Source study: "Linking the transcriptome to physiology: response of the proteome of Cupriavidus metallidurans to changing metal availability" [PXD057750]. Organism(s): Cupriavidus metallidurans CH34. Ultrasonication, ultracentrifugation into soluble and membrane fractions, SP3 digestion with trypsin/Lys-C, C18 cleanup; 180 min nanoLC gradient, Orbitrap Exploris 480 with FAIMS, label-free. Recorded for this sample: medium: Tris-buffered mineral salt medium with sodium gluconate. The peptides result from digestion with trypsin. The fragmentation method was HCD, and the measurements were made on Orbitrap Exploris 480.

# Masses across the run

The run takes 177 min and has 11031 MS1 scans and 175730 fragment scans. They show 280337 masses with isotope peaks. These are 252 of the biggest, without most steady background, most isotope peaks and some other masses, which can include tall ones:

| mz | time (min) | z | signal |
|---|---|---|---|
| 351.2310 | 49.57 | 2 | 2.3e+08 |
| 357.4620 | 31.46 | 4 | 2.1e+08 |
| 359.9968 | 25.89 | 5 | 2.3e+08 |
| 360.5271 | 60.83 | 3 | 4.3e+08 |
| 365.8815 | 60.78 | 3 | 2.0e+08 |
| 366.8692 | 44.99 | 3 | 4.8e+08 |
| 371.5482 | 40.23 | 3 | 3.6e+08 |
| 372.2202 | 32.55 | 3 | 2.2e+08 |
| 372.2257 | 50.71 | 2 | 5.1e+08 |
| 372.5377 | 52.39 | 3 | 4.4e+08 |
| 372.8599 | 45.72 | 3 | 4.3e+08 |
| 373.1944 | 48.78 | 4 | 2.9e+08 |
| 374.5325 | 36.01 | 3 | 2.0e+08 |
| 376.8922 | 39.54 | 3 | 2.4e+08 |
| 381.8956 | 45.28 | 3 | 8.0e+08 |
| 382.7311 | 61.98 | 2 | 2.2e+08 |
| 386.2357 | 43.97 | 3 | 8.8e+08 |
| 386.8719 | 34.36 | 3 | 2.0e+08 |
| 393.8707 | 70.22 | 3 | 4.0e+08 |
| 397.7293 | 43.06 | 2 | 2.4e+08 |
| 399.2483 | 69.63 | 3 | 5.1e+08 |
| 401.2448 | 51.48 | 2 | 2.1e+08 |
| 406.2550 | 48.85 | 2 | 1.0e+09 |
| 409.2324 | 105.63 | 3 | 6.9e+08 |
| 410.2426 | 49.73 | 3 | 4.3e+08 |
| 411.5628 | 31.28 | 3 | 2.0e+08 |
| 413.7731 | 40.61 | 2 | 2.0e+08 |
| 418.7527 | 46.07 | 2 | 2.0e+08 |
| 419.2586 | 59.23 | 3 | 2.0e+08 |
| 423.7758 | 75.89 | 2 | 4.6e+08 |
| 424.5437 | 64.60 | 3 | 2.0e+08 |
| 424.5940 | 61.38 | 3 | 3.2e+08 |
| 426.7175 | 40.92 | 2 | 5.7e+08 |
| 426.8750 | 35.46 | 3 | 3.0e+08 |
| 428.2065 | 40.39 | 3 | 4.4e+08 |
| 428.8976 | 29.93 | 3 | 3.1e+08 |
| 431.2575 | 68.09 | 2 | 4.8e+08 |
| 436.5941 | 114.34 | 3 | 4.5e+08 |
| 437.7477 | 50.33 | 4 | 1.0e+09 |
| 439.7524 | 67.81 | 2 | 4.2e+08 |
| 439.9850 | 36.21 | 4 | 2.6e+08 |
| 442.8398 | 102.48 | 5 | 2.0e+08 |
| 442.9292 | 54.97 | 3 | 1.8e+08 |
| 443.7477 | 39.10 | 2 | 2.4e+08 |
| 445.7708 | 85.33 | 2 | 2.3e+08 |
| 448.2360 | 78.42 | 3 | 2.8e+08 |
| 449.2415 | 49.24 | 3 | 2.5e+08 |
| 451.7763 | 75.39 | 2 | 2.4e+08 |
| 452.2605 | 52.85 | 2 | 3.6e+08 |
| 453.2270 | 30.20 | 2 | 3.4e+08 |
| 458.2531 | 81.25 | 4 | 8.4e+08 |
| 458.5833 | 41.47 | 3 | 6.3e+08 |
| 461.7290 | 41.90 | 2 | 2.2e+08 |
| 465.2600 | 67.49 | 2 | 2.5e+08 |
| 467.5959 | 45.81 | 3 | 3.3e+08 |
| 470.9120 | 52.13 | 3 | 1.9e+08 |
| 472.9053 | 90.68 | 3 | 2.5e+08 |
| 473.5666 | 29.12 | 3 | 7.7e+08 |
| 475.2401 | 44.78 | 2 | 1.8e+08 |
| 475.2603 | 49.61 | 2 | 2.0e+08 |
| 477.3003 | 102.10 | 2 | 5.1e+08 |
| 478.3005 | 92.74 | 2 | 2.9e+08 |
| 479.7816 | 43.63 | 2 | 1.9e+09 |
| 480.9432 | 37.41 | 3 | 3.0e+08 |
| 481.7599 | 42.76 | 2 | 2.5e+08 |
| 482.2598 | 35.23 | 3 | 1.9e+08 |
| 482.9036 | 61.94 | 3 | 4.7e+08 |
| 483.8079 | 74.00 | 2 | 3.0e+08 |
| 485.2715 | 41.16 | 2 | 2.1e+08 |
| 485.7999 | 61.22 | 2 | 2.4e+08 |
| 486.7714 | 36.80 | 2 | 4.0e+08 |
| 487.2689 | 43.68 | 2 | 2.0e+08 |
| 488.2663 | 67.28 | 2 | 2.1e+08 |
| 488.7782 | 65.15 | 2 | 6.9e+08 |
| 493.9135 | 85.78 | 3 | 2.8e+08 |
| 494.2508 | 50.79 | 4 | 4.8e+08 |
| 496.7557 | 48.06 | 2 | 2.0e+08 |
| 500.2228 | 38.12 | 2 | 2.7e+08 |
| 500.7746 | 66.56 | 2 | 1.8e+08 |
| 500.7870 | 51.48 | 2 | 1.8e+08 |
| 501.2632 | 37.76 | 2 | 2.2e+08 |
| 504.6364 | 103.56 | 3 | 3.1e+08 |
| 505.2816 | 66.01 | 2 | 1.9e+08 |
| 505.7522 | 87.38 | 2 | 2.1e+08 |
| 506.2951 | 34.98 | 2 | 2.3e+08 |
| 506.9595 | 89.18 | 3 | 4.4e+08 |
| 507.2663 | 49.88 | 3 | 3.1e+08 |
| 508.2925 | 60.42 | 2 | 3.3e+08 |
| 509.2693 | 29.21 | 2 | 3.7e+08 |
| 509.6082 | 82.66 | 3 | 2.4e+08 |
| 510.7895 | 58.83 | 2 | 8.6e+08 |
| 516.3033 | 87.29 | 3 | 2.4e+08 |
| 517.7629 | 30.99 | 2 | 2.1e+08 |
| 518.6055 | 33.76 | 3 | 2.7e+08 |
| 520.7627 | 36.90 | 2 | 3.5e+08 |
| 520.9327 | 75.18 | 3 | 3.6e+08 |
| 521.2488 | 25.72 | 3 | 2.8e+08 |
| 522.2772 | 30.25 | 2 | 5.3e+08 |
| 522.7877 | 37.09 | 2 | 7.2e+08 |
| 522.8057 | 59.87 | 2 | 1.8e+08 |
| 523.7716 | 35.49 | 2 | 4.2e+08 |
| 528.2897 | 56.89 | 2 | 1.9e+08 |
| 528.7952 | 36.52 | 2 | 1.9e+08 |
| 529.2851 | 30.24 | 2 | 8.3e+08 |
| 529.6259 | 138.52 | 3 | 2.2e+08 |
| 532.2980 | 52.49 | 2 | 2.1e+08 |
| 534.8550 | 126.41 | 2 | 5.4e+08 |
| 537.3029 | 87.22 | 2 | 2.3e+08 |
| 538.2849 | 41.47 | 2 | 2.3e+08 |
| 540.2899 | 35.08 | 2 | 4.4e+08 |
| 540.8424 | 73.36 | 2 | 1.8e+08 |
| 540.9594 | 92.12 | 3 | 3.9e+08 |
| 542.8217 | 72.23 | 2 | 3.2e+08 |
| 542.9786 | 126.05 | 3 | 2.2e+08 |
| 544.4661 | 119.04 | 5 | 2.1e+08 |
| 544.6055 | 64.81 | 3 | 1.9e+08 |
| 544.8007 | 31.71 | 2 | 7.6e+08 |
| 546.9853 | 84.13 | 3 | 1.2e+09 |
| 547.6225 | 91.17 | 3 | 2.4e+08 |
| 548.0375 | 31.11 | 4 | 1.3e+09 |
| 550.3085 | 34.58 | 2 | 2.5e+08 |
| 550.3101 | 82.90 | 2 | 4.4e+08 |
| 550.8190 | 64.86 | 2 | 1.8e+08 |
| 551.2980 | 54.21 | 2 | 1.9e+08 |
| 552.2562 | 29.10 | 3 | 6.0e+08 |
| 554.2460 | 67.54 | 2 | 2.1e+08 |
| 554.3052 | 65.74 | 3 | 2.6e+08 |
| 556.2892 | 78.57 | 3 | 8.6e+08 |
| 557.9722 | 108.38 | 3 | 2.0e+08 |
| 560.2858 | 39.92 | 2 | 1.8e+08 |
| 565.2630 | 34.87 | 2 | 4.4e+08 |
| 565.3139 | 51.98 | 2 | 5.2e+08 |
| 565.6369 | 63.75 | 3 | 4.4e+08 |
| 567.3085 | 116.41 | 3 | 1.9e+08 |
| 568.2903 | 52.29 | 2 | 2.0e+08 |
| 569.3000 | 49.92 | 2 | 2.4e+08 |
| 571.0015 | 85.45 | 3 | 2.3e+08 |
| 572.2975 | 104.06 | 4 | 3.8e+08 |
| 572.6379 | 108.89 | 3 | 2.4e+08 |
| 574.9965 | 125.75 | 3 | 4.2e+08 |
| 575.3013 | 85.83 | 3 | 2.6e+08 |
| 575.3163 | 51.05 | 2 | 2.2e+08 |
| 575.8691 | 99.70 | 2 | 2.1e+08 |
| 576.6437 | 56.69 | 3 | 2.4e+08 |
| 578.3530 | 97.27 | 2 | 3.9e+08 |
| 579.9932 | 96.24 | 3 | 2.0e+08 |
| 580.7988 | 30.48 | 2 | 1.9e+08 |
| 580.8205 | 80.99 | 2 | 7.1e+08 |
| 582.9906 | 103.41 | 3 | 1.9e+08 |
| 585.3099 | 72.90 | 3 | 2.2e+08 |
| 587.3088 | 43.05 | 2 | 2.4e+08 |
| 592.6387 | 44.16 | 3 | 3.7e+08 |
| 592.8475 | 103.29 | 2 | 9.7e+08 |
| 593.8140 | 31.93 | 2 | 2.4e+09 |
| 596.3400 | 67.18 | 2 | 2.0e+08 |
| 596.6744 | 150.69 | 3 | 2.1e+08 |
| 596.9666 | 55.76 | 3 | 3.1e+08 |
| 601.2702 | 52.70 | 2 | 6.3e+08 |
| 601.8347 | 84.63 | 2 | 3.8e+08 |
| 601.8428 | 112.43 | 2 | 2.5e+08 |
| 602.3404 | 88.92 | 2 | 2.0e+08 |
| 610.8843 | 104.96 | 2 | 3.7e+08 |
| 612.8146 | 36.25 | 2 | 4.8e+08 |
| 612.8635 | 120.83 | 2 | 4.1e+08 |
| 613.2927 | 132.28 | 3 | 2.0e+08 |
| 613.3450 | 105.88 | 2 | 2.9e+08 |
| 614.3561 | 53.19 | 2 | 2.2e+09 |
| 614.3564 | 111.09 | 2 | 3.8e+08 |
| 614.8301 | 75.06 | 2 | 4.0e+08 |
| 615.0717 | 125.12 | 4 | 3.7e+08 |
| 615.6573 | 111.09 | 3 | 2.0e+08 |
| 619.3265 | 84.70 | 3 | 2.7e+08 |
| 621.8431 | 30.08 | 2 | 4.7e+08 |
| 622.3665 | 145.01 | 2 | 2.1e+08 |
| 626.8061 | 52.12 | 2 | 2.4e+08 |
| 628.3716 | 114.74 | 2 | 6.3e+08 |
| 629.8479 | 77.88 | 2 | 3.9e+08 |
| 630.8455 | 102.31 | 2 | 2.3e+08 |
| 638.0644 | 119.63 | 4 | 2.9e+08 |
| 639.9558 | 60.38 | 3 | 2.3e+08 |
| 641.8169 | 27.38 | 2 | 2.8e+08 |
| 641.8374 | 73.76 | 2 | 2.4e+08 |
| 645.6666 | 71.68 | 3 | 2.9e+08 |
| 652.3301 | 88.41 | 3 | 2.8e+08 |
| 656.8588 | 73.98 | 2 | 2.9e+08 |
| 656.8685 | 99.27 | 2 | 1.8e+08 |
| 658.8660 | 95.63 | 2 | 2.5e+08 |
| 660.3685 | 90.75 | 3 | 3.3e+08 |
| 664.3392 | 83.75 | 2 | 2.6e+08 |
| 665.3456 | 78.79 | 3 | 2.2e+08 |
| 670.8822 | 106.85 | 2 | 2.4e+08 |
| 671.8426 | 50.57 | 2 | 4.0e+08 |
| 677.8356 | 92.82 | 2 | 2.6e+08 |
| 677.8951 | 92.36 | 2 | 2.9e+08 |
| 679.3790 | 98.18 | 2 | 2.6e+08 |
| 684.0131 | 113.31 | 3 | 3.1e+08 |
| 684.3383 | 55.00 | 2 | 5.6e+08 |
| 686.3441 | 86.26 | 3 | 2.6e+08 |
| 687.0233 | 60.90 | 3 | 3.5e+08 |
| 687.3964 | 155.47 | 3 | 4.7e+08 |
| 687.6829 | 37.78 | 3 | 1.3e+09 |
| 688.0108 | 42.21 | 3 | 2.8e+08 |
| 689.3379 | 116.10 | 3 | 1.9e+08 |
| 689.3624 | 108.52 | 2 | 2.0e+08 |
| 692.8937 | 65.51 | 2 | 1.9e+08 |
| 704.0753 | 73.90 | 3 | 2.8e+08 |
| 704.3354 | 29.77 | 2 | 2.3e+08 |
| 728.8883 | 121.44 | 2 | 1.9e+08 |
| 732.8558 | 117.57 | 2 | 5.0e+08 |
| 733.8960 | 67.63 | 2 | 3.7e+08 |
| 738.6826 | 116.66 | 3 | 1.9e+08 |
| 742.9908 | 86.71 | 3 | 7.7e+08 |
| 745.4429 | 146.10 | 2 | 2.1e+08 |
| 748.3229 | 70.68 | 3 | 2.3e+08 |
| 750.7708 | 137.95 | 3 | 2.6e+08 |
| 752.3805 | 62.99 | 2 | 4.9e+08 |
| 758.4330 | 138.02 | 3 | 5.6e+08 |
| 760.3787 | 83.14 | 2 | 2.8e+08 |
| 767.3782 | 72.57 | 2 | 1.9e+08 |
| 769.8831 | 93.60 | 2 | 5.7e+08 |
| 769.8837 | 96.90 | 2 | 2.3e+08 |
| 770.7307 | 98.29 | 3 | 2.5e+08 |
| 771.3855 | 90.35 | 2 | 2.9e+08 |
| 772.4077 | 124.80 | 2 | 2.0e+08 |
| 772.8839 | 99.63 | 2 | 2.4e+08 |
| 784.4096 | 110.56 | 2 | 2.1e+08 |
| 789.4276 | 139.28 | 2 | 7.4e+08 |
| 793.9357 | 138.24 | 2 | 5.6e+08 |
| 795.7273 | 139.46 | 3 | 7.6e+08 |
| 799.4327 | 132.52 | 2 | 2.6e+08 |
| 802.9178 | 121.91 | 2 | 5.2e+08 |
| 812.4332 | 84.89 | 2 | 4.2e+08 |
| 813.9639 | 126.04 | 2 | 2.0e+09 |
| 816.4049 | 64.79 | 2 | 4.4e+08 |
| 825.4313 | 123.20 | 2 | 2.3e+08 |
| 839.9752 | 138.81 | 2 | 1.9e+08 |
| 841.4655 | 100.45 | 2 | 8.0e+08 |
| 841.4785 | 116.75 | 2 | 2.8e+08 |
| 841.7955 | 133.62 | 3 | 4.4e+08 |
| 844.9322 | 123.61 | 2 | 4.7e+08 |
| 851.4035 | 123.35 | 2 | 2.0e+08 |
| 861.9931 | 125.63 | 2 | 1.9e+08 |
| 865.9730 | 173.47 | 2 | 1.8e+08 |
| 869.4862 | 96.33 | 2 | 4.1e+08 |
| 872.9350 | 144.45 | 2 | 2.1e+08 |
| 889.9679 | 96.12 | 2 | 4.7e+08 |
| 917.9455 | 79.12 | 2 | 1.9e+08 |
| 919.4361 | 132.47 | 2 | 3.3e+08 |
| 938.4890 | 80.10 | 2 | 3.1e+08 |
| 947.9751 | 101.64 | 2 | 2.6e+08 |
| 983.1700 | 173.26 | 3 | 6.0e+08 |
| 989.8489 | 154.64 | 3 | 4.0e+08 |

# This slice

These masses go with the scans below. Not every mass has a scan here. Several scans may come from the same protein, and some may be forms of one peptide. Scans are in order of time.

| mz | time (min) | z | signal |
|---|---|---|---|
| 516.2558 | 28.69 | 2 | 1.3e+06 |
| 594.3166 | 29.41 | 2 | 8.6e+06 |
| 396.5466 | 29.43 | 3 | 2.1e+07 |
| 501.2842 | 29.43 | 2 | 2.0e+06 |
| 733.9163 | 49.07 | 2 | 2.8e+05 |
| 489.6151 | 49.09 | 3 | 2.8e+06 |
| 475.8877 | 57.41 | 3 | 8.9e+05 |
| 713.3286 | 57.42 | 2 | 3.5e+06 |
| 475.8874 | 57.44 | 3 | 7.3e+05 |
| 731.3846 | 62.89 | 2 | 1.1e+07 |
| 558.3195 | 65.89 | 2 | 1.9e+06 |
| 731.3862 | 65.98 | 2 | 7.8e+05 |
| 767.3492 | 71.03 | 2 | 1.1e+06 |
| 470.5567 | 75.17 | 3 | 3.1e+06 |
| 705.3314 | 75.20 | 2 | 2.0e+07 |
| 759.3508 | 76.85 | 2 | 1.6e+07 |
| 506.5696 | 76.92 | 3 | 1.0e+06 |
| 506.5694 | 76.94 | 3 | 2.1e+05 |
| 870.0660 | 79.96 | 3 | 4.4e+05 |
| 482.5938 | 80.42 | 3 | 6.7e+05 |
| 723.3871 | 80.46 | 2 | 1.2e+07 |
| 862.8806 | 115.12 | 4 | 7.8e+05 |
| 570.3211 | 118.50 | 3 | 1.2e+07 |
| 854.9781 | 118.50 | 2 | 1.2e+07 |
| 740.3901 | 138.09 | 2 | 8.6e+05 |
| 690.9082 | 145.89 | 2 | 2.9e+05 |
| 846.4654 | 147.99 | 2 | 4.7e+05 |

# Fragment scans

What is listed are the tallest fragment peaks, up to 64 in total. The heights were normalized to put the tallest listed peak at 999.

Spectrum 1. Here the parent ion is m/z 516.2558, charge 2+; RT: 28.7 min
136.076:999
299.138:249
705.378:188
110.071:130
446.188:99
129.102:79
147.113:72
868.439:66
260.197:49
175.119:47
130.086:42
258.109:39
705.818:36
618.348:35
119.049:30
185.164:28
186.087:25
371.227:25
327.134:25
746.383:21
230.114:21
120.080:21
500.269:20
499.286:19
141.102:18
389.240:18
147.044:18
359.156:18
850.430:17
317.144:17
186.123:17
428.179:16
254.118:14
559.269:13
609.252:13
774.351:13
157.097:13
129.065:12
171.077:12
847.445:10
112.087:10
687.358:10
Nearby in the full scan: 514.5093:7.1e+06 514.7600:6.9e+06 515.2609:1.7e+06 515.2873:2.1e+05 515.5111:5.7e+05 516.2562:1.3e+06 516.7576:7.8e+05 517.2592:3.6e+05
What each peak is:
129.102	y1-H2O
130.086	y1-NH3
136.076	Imm-Y
147.113	y1
230.114	internal TQ
258.109	internal QE
260.197	y2
299.138	a2
317.144	internal STQ
327.134	b2
359.156	internal TQE
371.227	y3-H2O
389.240	y3
446.188	internal STQE
499.286	y4-H2O
500.269	y4-NH3
618.348	y5
705.378	y6
850.430	y7-H2O
868.439	y7
Likeliest peptide: YYSTQEIK 99%

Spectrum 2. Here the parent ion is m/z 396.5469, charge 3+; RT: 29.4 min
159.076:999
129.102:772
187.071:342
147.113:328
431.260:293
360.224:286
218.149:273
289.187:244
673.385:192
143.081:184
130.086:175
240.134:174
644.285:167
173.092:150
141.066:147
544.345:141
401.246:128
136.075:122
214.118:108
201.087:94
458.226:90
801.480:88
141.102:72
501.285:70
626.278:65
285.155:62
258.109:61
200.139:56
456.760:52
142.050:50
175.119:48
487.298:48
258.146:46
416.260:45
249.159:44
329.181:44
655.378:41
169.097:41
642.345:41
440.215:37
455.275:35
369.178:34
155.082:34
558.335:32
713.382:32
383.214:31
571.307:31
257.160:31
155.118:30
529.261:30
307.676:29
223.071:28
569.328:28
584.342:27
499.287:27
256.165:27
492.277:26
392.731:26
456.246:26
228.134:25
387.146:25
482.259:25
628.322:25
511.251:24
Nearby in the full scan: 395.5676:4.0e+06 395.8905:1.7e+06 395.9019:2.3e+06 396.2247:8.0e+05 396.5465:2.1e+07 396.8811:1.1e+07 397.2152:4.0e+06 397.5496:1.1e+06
What each peak is:
129.102	y1-H2O
130.086	y1-NH3
143.081	internal AA
147.113	y1
159.076	a2
173.092	internal AE-CO
187.071	b2
200.139	y2-H2O
201.087	internal AE
214.118	internal AAA
218.149	y2
240.134	internal EK-H2O
256.165	internal IAA
258.109	b3
258.146	internal EK
285.155	internal AAAA
289.187	y3
329.181	internal AEK
360.224	y4
387.146	b4
392.731	y8-NH3++
401.246	y8++
431.260	y5
456.760	y9-H2O++
458.226	internal AEKE
492.277	y10-H2O++
501.285	y10++
544.345	y6
626.278	b6-H2O
644.285	b6
655.378	y7-H2O
673.385	y7
801.480	y8
Likeliest peptide: DAAEKEIAAAAK 99%

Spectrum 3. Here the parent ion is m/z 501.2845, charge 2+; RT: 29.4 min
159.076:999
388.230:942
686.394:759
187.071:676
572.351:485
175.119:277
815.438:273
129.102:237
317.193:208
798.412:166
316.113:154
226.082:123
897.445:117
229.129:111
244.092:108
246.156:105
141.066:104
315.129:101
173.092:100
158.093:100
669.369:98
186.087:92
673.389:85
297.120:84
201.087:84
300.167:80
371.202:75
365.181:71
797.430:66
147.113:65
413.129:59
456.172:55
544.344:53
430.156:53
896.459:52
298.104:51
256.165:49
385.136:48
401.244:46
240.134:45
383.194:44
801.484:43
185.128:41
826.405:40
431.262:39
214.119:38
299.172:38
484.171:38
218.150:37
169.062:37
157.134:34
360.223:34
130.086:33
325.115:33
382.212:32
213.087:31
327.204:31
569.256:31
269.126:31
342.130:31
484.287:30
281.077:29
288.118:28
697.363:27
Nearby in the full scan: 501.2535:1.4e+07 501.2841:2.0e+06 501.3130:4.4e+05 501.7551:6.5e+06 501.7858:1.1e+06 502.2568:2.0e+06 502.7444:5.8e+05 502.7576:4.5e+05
Relative to scan 2, the neutral mass is about 186.06 Da lighter. The two peak together, so the shorter may have broken off the longer in the ion source. Recurring here: that scan's y1, y2, y4, y5, y6, y7, y8 and y8++. Moved by the same mass: scan 2's b4 to 201.087 (b2 here).
What each peak is:
129.102	y1-H2O
130.086	y1-NH3
147.113	y1
173.092	a2
201.087	b2
218.150	y2
360.223	y4
401.244	y8++
431.262	y5
544.344	y6
673.389	y7
801.484	y8
Likeliest peptide: AEKEIAAAAK 90%

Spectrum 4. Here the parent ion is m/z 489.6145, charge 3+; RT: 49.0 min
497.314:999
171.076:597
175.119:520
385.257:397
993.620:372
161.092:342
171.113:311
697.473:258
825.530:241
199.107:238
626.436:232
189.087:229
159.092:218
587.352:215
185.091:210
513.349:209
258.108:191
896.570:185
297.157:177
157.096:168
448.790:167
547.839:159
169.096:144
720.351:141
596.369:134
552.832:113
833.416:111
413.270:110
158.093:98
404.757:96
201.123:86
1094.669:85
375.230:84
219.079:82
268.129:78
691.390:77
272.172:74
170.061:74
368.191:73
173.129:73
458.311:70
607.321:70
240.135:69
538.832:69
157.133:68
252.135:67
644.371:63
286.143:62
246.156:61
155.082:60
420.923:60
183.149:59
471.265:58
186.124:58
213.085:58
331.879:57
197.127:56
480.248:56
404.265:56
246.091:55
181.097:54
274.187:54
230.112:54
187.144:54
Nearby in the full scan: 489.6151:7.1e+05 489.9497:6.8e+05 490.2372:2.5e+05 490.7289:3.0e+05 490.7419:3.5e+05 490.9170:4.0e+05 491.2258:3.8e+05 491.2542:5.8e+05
What each peak is:
157.096	internal SP-CO
158.093	y1-NH3
161.092	a2
169.096	internal PA
171.076	b2-H2O
171.113	internal PT-CO
175.119	y1
181.097	internal PT-H2O
185.091	internal SP
189.087	b2
199.107	internal PT
258.108	b3-H2O
297.157	internal PAQ
368.191	internal PAQA
385.257	y3
404.757	y7-NH3++
413.270	y7++
448.790	y8++
497.314	y9++
513.349	y4
538.832	y10-H2O++
547.839	y10++
596.369	y11++
626.436	y5
697.473	y6
825.530	y7
896.570	y8
993.620	y9
1094.669	y10
Likeliest peptide: STSPTPAQALKPLR 99%

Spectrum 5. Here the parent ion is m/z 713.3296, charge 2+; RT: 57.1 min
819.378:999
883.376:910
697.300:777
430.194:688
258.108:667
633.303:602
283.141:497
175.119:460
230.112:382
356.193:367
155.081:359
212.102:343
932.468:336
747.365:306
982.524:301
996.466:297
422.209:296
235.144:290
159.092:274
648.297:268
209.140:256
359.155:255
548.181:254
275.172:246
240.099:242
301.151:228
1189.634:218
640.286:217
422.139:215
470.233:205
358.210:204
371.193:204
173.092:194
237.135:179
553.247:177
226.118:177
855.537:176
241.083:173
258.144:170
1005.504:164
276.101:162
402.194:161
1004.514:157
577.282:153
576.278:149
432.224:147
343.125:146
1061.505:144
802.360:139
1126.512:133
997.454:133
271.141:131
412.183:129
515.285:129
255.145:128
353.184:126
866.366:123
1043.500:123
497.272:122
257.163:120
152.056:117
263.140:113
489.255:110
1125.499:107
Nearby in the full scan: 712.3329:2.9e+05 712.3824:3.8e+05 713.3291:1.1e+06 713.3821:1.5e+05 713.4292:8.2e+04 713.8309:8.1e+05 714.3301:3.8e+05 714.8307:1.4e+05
What each peak is:
155.081	b2-H2O
159.092	Imm-W
173.092	b2
257.163	y2-H2O
258.144	y2-NH3
275.172	y2
276.101	internal GSM
283.141	b3-H2O
301.151	b3
353.184	internal QEI-H2O
358.210	y3-CH4SO
359.155	internal TQE
371.193	internal QEI
412.183	b4-H2O
422.209	y3
430.194	b4
553.247	y4
576.278	y5-CH4SO
633.303	y6-CH4SO
640.286	y5
697.300	y6
819.378	y7-CH4SO
866.366	y7-NH3
883.376	y7
932.468	y8-CH4SO
996.466	y8
1061.505	y9-CH4SO
1125.499	y9
1126.512	y9 M+1
Likeliest peptide: ATQEIWGSMM(+15.99)QK 95%

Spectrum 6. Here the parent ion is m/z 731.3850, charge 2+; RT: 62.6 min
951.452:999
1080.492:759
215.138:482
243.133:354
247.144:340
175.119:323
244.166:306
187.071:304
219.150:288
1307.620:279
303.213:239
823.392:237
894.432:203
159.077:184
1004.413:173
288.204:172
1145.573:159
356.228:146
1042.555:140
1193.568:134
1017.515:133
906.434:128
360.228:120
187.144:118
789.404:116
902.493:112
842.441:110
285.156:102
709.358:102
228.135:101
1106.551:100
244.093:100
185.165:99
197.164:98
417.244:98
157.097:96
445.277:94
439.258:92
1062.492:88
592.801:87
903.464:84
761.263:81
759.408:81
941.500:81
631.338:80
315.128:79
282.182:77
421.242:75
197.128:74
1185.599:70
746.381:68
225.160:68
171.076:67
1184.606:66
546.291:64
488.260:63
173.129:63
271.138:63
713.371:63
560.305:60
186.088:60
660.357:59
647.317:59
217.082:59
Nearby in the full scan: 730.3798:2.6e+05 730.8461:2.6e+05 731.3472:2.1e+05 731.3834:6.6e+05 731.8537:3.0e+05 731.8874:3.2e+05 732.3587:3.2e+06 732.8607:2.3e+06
What each peak is:
215.138	a2
243.133	b2
439.258	b4-H2O
445.277	y4
560.305	y5
631.338	y6
759.408	y7
842.441	y8-CH4SO
906.434	y8
941.500	y9-CH4SO
1042.555	y10-CH4SO
1106.551	y10
Likeliest peptide: ELLTVM(+15.99)QADQAVK 99%

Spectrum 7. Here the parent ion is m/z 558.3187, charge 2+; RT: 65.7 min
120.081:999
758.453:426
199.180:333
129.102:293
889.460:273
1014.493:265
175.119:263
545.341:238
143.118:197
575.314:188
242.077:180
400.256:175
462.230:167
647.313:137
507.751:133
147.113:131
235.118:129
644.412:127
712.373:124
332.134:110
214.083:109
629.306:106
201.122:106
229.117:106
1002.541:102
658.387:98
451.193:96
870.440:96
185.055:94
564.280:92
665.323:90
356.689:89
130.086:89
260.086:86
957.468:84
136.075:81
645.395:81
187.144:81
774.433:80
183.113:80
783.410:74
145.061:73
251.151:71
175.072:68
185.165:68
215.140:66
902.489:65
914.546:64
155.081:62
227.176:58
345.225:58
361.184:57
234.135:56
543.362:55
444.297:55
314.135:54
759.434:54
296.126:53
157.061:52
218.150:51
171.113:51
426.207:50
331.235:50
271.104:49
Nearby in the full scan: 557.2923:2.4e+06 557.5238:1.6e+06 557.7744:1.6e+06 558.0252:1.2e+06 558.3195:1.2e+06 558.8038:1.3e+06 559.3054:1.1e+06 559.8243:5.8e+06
What each peak is:
129.102	y1-H2O
130.086	y1-NH3
147.113	y1
199.180	a2
201.122	y2-NH3
218.150	y2
227.176	b2
331.235	y3
645.395	y7
774.433	y8
889.460	y9
1002.541	y10
Likeliest peptide: ILDEGGSLLAK 99%
Probable co-eluting peptide: DSGVNVTVGLR (2+), giving y1 175.119, b3 260.086, y3 345.225, y5 545.341, y6 644.412, y7 758.453, y9 914.546

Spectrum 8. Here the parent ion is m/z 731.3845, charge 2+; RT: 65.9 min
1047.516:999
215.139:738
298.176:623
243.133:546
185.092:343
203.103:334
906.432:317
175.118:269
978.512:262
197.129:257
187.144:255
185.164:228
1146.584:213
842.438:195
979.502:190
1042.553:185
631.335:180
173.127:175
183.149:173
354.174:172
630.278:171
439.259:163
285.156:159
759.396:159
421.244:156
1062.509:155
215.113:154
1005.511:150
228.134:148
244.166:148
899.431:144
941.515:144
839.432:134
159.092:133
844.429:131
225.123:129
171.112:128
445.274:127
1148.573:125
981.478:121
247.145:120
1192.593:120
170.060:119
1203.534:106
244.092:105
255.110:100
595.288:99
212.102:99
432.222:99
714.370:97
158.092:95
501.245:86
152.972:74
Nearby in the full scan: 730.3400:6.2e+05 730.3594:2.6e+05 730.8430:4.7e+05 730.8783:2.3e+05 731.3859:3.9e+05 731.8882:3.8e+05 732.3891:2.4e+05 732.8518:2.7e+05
The same precursor as scan 6, but 3 min later. The peaks in common include that scan's b2, y4, y6, y7 and y8.
What each peak is:
215.139	a2
225.123	b2-H2O
243.133	b2
439.259	b4-H2O
445.274	y4
631.335	y6
759.396	y7
842.438	y8-CH4SO
906.432	y8
1005.511	y9
1042.553	y10-CH4SO
Likeliest peptide: ELLTVM(+15.99)QADQAVK 99%

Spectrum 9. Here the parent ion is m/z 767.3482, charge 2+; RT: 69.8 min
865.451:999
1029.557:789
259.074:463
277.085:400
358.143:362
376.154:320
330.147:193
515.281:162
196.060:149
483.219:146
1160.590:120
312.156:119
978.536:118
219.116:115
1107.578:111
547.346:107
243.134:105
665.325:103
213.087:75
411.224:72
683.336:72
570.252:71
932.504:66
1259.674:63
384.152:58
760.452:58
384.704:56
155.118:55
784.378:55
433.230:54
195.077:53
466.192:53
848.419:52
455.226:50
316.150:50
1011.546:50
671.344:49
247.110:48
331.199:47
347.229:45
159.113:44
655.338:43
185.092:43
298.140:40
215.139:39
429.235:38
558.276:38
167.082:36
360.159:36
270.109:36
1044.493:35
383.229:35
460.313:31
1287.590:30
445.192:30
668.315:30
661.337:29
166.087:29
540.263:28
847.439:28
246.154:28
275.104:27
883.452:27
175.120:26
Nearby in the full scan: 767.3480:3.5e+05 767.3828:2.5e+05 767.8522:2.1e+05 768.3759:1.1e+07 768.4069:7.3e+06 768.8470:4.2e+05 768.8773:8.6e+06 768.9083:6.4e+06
What each peak is:
219.116	a2
247.110	b2
298.140	b3-CH4SO
483.219	b6-CH4SO
558.276	y11++
668.315	y6
1044.493	y10
1287.590	y13
Likeliest peptide: M(+15.99)VDGAGTAFSTDAFK 90%

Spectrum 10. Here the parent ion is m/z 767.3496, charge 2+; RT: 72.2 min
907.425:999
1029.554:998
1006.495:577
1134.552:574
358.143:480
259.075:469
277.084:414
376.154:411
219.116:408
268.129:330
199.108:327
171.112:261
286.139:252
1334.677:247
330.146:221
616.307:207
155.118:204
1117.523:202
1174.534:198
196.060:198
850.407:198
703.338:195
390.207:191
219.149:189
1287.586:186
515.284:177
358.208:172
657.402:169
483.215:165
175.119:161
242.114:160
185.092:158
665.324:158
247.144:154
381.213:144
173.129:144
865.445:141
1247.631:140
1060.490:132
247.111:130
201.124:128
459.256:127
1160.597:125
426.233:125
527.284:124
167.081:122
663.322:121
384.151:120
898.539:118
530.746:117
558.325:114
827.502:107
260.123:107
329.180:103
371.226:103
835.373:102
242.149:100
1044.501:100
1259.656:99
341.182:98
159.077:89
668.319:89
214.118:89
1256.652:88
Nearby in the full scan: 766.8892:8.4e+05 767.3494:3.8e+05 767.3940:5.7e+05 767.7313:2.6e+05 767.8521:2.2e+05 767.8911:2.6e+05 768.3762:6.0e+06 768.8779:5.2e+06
The same precursor as scan 9, but 2 min later. The peaks in common include scan 9's b2, y6, y10 and y13.
What each peak is:
219.116	a2
247.111	b2
668.319	y6
1044.501	y10
1287.586	y13
Likeliest peptide: M(+15.99)VDGAGTAFSTDAFK 60%

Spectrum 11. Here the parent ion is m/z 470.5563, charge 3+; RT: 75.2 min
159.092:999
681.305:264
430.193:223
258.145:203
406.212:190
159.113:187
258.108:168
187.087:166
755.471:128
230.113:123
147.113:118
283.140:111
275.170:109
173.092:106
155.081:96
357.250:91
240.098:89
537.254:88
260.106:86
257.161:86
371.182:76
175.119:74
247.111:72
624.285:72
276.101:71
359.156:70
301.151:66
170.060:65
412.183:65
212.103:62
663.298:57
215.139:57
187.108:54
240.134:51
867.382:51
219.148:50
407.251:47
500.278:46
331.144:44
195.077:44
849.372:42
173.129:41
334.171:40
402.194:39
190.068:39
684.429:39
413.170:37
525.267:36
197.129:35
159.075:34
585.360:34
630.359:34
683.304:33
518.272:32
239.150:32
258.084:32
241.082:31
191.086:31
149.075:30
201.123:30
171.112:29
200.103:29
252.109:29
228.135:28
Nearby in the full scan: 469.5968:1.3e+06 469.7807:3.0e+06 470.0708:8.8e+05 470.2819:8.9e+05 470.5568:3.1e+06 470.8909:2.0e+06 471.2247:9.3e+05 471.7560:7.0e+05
Relative to scan 5, the neutral mass is about 16.00 Da lighter. The peaks in common include scan 5's b2, b3, b4 and y2. Shifted by that mass: that scan's y3 to 406.212, y4 to 537.254, y5 to 624.285, y6 to 681.305, y7 to 867.382.
What each peak is:
147.113	y1
155.081	b2-H2O
159.092	Imm-W
173.092	b2
212.103	internal TQ-H2O
230.113	internal TQ
240.098	internal QE-H2O
257.161	y2-H2O
258.108	internal QE
258.145	y2-NH3
260.106	internal MQ
275.170	y2
276.101	internal GSM
283.140	b3-H2O
301.151	b3
359.156	internal TQE
406.212	y3
412.183	b4-H2O
413.170	b4-NH3
430.193	b4
525.267	b5-H2O
537.254	y4
624.285	y5
663.298	y6-H2O
681.305	y6
849.372	y7-H2O
867.382	y7
Likeliest peptide: ATQEIWGSMMQK 99%
Probable co-eluting peptide: SVAVLDPLK (2+), giving b2 187.108, y3 357.250, y5 585.360, y6 684.429, y7 755.471

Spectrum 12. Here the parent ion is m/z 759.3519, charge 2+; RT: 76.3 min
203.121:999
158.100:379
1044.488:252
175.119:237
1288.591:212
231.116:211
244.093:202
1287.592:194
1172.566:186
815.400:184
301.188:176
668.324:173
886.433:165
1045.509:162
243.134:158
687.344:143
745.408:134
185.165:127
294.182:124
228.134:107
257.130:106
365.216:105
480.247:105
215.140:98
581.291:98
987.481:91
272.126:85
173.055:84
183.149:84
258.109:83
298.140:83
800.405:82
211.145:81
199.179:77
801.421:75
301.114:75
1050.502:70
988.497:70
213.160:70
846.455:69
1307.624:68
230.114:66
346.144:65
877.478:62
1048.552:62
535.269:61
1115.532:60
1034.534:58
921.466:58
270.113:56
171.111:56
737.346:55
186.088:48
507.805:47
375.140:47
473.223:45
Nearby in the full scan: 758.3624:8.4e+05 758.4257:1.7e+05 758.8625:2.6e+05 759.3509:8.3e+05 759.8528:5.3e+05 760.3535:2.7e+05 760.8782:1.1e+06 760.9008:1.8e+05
Against scan 9, this peptide measures about 15.99 Da lighter. Recurring here: scan 9's y6, y10 and y13. Moved by the same mass: that scan's b2 to 231.116.
What each peak is:
173.055	internal DG
186.088	internal GAG
203.121	a2
230.114	internal AGT
231.116	b2
244.093	internal DGA
272.126	internal VDG
294.182	y2
301.114	internal DGAG
346.144	b3
365.216	y3
480.247	y4
581.291	y5
668.324	y6
815.400	y7
886.433	y8
987.481	y9
1044.488	y10
1115.532	y11
1172.566	y12
1287.592	y13
1288.591	y13 M+1
Likeliest peptide: MVDGAGTAFSTDAFK 99%

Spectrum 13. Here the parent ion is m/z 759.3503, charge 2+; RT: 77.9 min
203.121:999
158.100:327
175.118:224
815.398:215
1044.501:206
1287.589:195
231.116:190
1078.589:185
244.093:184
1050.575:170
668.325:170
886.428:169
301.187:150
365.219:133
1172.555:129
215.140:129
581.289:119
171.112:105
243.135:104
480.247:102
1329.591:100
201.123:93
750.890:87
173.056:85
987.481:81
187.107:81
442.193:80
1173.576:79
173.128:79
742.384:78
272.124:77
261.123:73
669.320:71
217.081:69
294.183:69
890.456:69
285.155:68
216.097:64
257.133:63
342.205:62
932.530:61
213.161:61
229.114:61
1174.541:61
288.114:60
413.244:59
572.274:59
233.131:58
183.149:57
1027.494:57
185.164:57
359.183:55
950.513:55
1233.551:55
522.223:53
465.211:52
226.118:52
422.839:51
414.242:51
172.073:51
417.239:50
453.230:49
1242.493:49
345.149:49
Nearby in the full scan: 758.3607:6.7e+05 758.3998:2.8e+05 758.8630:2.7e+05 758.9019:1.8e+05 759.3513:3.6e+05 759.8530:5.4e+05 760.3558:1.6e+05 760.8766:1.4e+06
Same precursor as scan 12, but 2 min later. Recurring here: that scan's y5, y6, y7, y8, y9, y10, y12 and y13.
What each peak is:
173.056	internal DG
203.121	a2
217.081	internal TD
231.116	b2
244.093	internal DGA
272.124	internal VDG
294.183	y2
365.219	y3
480.247	y4
581.289	y5
668.325	y6
815.398	y7
886.428	y8
987.481	y9
1044.501	y10
1172.555	y12
1287.589	y13
Likeliest peptide: MVDGAGTAFSTDAFK 99%

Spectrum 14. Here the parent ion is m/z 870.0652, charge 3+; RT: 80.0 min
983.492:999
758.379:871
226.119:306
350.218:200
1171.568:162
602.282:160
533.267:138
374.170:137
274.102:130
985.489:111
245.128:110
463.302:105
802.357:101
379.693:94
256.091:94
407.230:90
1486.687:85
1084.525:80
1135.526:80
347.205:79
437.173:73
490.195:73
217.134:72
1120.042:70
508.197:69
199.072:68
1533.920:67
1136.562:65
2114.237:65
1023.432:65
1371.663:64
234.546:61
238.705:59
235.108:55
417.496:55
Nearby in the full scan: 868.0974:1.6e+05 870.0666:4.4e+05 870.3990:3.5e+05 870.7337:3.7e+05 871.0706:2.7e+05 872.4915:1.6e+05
What each peak is:
217.134	internal PF-CO
226.119	internal QP
235.108	internal YA
245.128	internal PF
256.091	b3-H2O
274.102	b3
347.205	y3
374.170	internal PFE
379.693	y7++
437.173	b4
490.195	b5-H2O
508.197	b5
533.267	y5
602.282	internal PFEID
758.379	y7
983.492	y9
1084.525	y10
1171.568	y11
1371.663	y13
1486.687	y14
Likeliest peptide: GSEYAQPFEIDAESTPQPQGEATR 90%

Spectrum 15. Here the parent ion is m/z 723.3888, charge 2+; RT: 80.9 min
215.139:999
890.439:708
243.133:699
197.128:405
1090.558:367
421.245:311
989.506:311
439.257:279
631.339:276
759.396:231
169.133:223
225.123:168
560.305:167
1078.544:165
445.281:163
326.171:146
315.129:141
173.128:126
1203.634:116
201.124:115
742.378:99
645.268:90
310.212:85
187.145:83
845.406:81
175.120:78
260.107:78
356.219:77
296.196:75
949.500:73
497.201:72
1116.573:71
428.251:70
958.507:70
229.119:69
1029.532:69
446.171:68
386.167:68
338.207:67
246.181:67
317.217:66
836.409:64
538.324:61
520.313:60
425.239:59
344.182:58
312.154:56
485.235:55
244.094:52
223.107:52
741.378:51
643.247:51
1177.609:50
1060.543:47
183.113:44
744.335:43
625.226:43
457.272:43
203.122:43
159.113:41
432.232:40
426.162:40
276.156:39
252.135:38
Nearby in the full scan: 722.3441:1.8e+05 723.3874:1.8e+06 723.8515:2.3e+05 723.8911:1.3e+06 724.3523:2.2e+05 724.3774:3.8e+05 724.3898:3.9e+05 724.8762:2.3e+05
Compared with scan 8, this peptide measures about 15.99 Da lighter. Recurring here: scan 8's b2, y4, y6 and y7. Shifted by that mass: that scan's y8 to 890.439, y9 to 989.506.
What each peak is:
173.128	internal TV-CO
183.113	internal TV-H2O
201.124	internal TV
215.139	a2
225.123	b2-H2O
243.133	b2
244.094	internal DQ
246.181	y2
260.107	internal MQ
315.129	internal QAD
317.217	y3
338.207	b3-H2O
356.219	b3
386.167	internal ADQA
428.251	y4-NH3
439.257	b4-H2O
445.281	y4
446.171	internal MQAD
457.272	b4
538.324	b5-H2O
560.305	y5
631.339	y6
741.378	y7-H2O
742.378	y7-NH3
759.396	y7
890.439	y8
989.506	y9
1090.558	y10
1203.634	y11
Likeliest peptide: ELLTVMQADQAVK 99%
Probable co-eluting peptide: ATPVELEFGQVEK (2+), giving y2 276.156, y7 836.409, y8 949.500, y9 1078.544, y10 1177.609

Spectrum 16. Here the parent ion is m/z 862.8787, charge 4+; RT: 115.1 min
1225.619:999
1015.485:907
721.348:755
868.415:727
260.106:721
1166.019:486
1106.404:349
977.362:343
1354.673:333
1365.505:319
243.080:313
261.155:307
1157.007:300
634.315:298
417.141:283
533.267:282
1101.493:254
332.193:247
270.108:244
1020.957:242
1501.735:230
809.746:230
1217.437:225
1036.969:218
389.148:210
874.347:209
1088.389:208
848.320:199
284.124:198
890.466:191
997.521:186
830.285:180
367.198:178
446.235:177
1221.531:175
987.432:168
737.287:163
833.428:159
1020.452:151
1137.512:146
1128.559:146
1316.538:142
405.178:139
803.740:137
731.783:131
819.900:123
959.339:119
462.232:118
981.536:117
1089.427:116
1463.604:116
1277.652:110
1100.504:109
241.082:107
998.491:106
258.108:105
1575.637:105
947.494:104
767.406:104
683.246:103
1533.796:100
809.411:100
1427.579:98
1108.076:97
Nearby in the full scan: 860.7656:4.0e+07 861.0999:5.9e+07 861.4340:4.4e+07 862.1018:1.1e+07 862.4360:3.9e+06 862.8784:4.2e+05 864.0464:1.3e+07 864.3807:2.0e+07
What each peak is:
389.148	a3
417.141	b3
462.232	y4
737.287	y6
874.347	y7
987.432	y8
1020.452	y16++
1020.957	y16++ M+1
1137.512	y18++
Likeliest peptide: DDWLPDAYAQPHPEYYQQMLLHC(+57.02)DSAER 90%

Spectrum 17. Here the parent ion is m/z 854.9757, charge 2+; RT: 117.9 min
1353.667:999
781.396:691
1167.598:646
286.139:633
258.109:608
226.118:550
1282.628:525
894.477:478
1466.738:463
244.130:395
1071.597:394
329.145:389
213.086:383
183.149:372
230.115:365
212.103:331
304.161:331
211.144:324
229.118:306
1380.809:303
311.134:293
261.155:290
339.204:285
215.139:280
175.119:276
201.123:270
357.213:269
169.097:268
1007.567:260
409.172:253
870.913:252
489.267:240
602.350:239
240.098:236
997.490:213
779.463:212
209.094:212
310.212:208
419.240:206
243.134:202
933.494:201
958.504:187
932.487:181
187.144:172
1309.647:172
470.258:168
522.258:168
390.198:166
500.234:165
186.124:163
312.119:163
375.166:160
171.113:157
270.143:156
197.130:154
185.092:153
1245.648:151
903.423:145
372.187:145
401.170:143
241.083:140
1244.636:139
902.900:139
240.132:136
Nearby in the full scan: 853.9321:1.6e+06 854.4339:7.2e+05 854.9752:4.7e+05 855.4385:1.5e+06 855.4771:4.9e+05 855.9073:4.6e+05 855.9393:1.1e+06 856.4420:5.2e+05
What each peak is:
230.115	a2
240.098	b2-H2O
241.083	b2-NH3
244.130	y2-NH3
258.109	b2
261.155	y2
310.212	internal PLV
311.134	b3-H2O
312.119	b3-NH3
329.145	b3
372.187	y3-H2O
390.198	y3
409.172	b4-NH3
470.258	internal VLEQ
489.267	y4
522.258	b5-NH3
602.350	y5
1071.597	y9
1380.809	y12
Likeliest peptide: QEAPLVLEQVLVENK 99%

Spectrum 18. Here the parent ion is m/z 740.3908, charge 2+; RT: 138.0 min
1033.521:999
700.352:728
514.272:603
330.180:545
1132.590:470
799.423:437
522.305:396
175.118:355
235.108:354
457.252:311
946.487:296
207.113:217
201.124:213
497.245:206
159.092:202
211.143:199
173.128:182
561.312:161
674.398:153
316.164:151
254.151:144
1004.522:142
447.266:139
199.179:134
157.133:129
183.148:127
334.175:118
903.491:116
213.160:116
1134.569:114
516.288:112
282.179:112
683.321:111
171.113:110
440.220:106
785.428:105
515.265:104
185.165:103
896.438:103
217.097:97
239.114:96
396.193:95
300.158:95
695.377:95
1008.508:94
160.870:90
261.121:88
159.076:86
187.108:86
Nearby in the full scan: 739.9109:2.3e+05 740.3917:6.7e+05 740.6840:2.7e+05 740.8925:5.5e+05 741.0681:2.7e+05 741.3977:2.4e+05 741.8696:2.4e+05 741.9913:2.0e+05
What each peak is:
159.092	Imm-W
173.128	internal SI-CO
175.118	y1
185.165	internal IV-CO
187.108	internal VS
201.124	internal SI
207.113	a2
213.160	internal IV
217.097	b2-H2O
235.108	b2
316.164	internal VSF-H2O
330.180	b3-H2O
334.175	internal VSF
440.220	y4-NH3
447.266	b4
457.252	y4
497.245	y5-NH3
514.272	y5
683.321	y6-NH3
700.352	y6
799.423	y7
946.487	y8
1033.521	y9
1132.590	y10
Likeliest peptide: FSIVSFVWGPGQR 99%

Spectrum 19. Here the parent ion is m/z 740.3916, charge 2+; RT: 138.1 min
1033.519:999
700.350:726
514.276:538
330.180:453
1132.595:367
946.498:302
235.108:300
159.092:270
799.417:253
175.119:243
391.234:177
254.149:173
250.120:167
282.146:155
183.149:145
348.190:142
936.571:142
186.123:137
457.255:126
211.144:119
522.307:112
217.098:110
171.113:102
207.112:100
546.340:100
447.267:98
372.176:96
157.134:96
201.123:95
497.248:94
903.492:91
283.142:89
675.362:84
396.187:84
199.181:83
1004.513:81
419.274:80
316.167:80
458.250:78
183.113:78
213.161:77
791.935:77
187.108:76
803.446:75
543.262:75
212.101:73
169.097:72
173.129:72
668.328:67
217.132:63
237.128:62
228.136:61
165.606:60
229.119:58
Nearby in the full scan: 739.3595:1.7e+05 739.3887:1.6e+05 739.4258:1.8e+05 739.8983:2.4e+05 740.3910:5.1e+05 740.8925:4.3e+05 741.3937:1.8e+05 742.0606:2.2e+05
The same precursor as scan 18 and at about the same time. Recurring here: scan 18's y1, y4, y5, y6, y7, y8, y9 and y10.
What each peak is:
159.092	Imm-W
169.097	internal VS-H2O
173.129	internal SI-CO
175.119	y1
183.113	internal SI-H2O
187.108	internal VS
201.123	internal SI
207.112	a2
212.101	internal GPG
213.161	internal IV
217.098	b2-H2O
235.108	b2
283.142	internal PGQ
330.180	b3-H2O
348.190	b3
447.267	b4
457.255	y4
497.248	y5-NH3
514.276	y5
700.350	y6
799.417	y7
946.498	y8
1033.519	y9
1132.595	y10
Likeliest peptide: FSIVSFVWGPGQR 99%

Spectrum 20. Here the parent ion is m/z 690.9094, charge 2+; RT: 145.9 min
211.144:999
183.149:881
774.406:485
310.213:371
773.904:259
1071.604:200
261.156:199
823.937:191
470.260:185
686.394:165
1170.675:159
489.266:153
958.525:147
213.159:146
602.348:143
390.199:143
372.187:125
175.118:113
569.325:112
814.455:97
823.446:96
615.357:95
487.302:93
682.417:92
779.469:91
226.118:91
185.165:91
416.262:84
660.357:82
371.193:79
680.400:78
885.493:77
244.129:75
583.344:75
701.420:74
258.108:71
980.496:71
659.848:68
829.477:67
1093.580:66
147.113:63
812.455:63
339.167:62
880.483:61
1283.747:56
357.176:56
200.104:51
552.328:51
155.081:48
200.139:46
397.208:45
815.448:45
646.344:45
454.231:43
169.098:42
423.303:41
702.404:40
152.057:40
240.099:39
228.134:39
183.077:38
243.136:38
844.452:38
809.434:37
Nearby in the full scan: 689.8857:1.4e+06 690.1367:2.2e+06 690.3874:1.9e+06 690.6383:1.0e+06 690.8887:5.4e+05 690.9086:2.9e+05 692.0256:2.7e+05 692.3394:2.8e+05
Relative to scan 17, the neutral mass is about 328.13 Da lighter. The peaks in common include that scan's y2, y3, y4, y5 and y9.
What each peak is:
147.113	y1
183.149	a2
185.165	internal LV-CO
200.139	internal QV-CO
211.144	b2
213.159	internal LV
228.134	internal QV
240.099	internal EQ-H2O
243.136	internal LE
244.129	y2-NH3
258.108	internal EQ
261.156	y2
310.213	b3
339.167	internal EQV-H2O
357.176	internal EQV
371.193	internal LEQ
372.187	y3-H2O
390.199	y3
423.303	b4
470.260	internal VLEQ
489.266	y4
602.348	y5
680.400	b6
701.420	y6
779.469	b7
812.455	y7-NH3
829.477	y7
958.525	y8
1071.604	y9
1170.675	y10
1283.747	y11
Likeliest peptide: PLVLEQVLVENK 99%

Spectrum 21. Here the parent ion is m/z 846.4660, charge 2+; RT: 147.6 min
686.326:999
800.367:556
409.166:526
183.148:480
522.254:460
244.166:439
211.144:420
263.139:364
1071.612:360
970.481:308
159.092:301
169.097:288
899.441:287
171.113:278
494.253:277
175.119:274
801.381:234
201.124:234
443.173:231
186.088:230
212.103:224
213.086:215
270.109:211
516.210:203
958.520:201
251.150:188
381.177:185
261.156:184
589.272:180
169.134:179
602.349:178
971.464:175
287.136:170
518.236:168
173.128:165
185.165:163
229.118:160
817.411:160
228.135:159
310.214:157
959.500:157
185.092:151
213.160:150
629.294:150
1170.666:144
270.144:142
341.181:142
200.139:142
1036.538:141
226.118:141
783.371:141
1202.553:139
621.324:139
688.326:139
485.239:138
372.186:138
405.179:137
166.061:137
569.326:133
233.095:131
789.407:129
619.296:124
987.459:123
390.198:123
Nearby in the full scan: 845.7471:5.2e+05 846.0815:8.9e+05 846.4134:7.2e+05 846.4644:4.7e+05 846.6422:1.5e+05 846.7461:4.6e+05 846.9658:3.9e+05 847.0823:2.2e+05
Against scan 17, this peptide measures about 17.02 Da lighter. Recurring here: that scan's y2, y3, y5 and y9.
What each peak is:
213.086	a2
261.156	y2
372.186	y3-H2O
381.177	a4
390.198	y3
409.166	b4
522.254	b5
602.349	y5
621.324	b6
958.520	y8
1071.612	y9
1170.666	y10
Likeliest peptide: (-17.03)-QEAPLVLEQVLVENK 99%

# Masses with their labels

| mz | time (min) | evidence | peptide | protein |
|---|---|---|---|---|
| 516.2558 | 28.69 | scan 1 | YYSTQEIK | DUF2059 domain-containing protein (Q1LQH6) |
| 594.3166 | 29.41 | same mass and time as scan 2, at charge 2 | DAAEKEIAAAAK | DUF2059 domain-containing protein (Q1LQH6) |
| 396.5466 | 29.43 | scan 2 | DAAEKEIAAAAK | DUF2059 domain-containing protein (Q1LQH6) |
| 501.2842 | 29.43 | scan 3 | AEKEIAAAAK | DUF2059 domain-containing protein (Q1LQH6) |
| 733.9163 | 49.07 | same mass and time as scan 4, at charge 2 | STSPTPAQALKPLR | Cysteine dioxygenase type I (Q1LL81) |
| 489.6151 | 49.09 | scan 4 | STSPTPAQALKPLR | Cysteine dioxygenase type I (Q1LL81) |
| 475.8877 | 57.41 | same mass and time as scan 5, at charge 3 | ATQEIWGSMM(+15.99)QK | DUF2059 domain-containing protein (Q1LQH6) |
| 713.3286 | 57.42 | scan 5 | ATQEIWGSMM(+15.99)QK | DUF2059 domain-containing protein (Q1LQH6) |
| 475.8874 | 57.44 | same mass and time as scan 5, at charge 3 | ATQEIWGSMM(+15.99)QK | DUF2059 domain-containing protein (Q1LQH6) |
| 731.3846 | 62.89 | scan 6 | ELLTVM(+15.99)QADQAVK | DUF2059 domain-containing protein (Q1LQH6) |
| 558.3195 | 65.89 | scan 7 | ILDEGGSLLAK | Cysteine dioxygenase type I (Q1LL81) |
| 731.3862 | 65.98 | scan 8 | ELLTVM(+15.99)QADQAVK | DUF2059 domain-containing protein (Q1LQH6) |
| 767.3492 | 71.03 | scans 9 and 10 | M(+15.99)VDGAGTAFSTDAFK | DUF2059 domain-containing protein (Q1LQH6) |
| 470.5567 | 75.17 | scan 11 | ATQEIWGSMMQK | DUF2059 domain-containing protein (Q1LQH6) |
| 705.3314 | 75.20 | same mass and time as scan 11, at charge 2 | ATQEIWGSMMQK | DUF2059 domain-containing protein (Q1LQH6) |
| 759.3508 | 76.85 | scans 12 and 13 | MVDGAGTAFSTDAFK | DUF2059 domain-containing protein (Q1LQH6) |
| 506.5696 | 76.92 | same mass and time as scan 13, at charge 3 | MVDGAGTAFSTDAFK | DUF2059 domain-containing protein (Q1LQH6) |
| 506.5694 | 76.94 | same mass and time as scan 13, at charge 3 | MVDGAGTAFSTDAFK | DUF2059 domain-containing protein (Q1LQH6) |
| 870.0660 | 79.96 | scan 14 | GSEYAQPFEIDAESTPQPQGEATR | Cysteine dioxygenase type I (Q1LL81) |
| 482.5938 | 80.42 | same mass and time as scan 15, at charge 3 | ELLTVMQADQAVK | DUF2059 domain-containing protein (Q1LQH6) |
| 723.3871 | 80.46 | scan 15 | ELLTVMQADQAVK | DUF2059 domain-containing protein (Q1LQH6) |
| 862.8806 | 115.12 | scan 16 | DDWLPDAYAQPHPEYYQQMLLHC(+57.02)DSAER | Cysteine dioxygenase type I (Q1LL81) |
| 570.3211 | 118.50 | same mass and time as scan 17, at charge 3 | QEAPLVLEQVLVENK | DUF2059 domain-containing protein (Q1LQH6) |
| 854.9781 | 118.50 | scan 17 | QEAPLVLEQVLVENK | DUF2059 domain-containing protein (Q1LQH6) |
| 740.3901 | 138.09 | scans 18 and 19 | FSIVSFVWGPGQR | Cysteine dioxygenase type I (Q1LL81) |
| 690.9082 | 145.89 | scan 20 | PLVLEQVLVENK | DUF2059 domain-containing protein (Q1LQH6) |
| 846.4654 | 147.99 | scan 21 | (-17.03)-QEAPLVLEQVLVENK | DUF2059 domain-containing protein (Q1LQH6) |

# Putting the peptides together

- Scans 1, 2, 3, 5, 6, 8, 9, 11, 12, 13, 15, 17, 20 and 21: 8 peptides of DUF2059 domain-containing protein (Rmet_0714, Q1LQH6). These scans cover residues 39-51, 63-77, 100-114, 128-135, 156-167 and 178-189 of its 189 residues. Scan 10 may belong here too.
- Scans 4, 7, 14, 16, 18 and 19: 5 peptides of Cysteine dioxygenase type I (Rmet_2216, Q1LL81). These scans cover residues 2-15, 34-44, 49-89 and 106-129 of its 206 residues.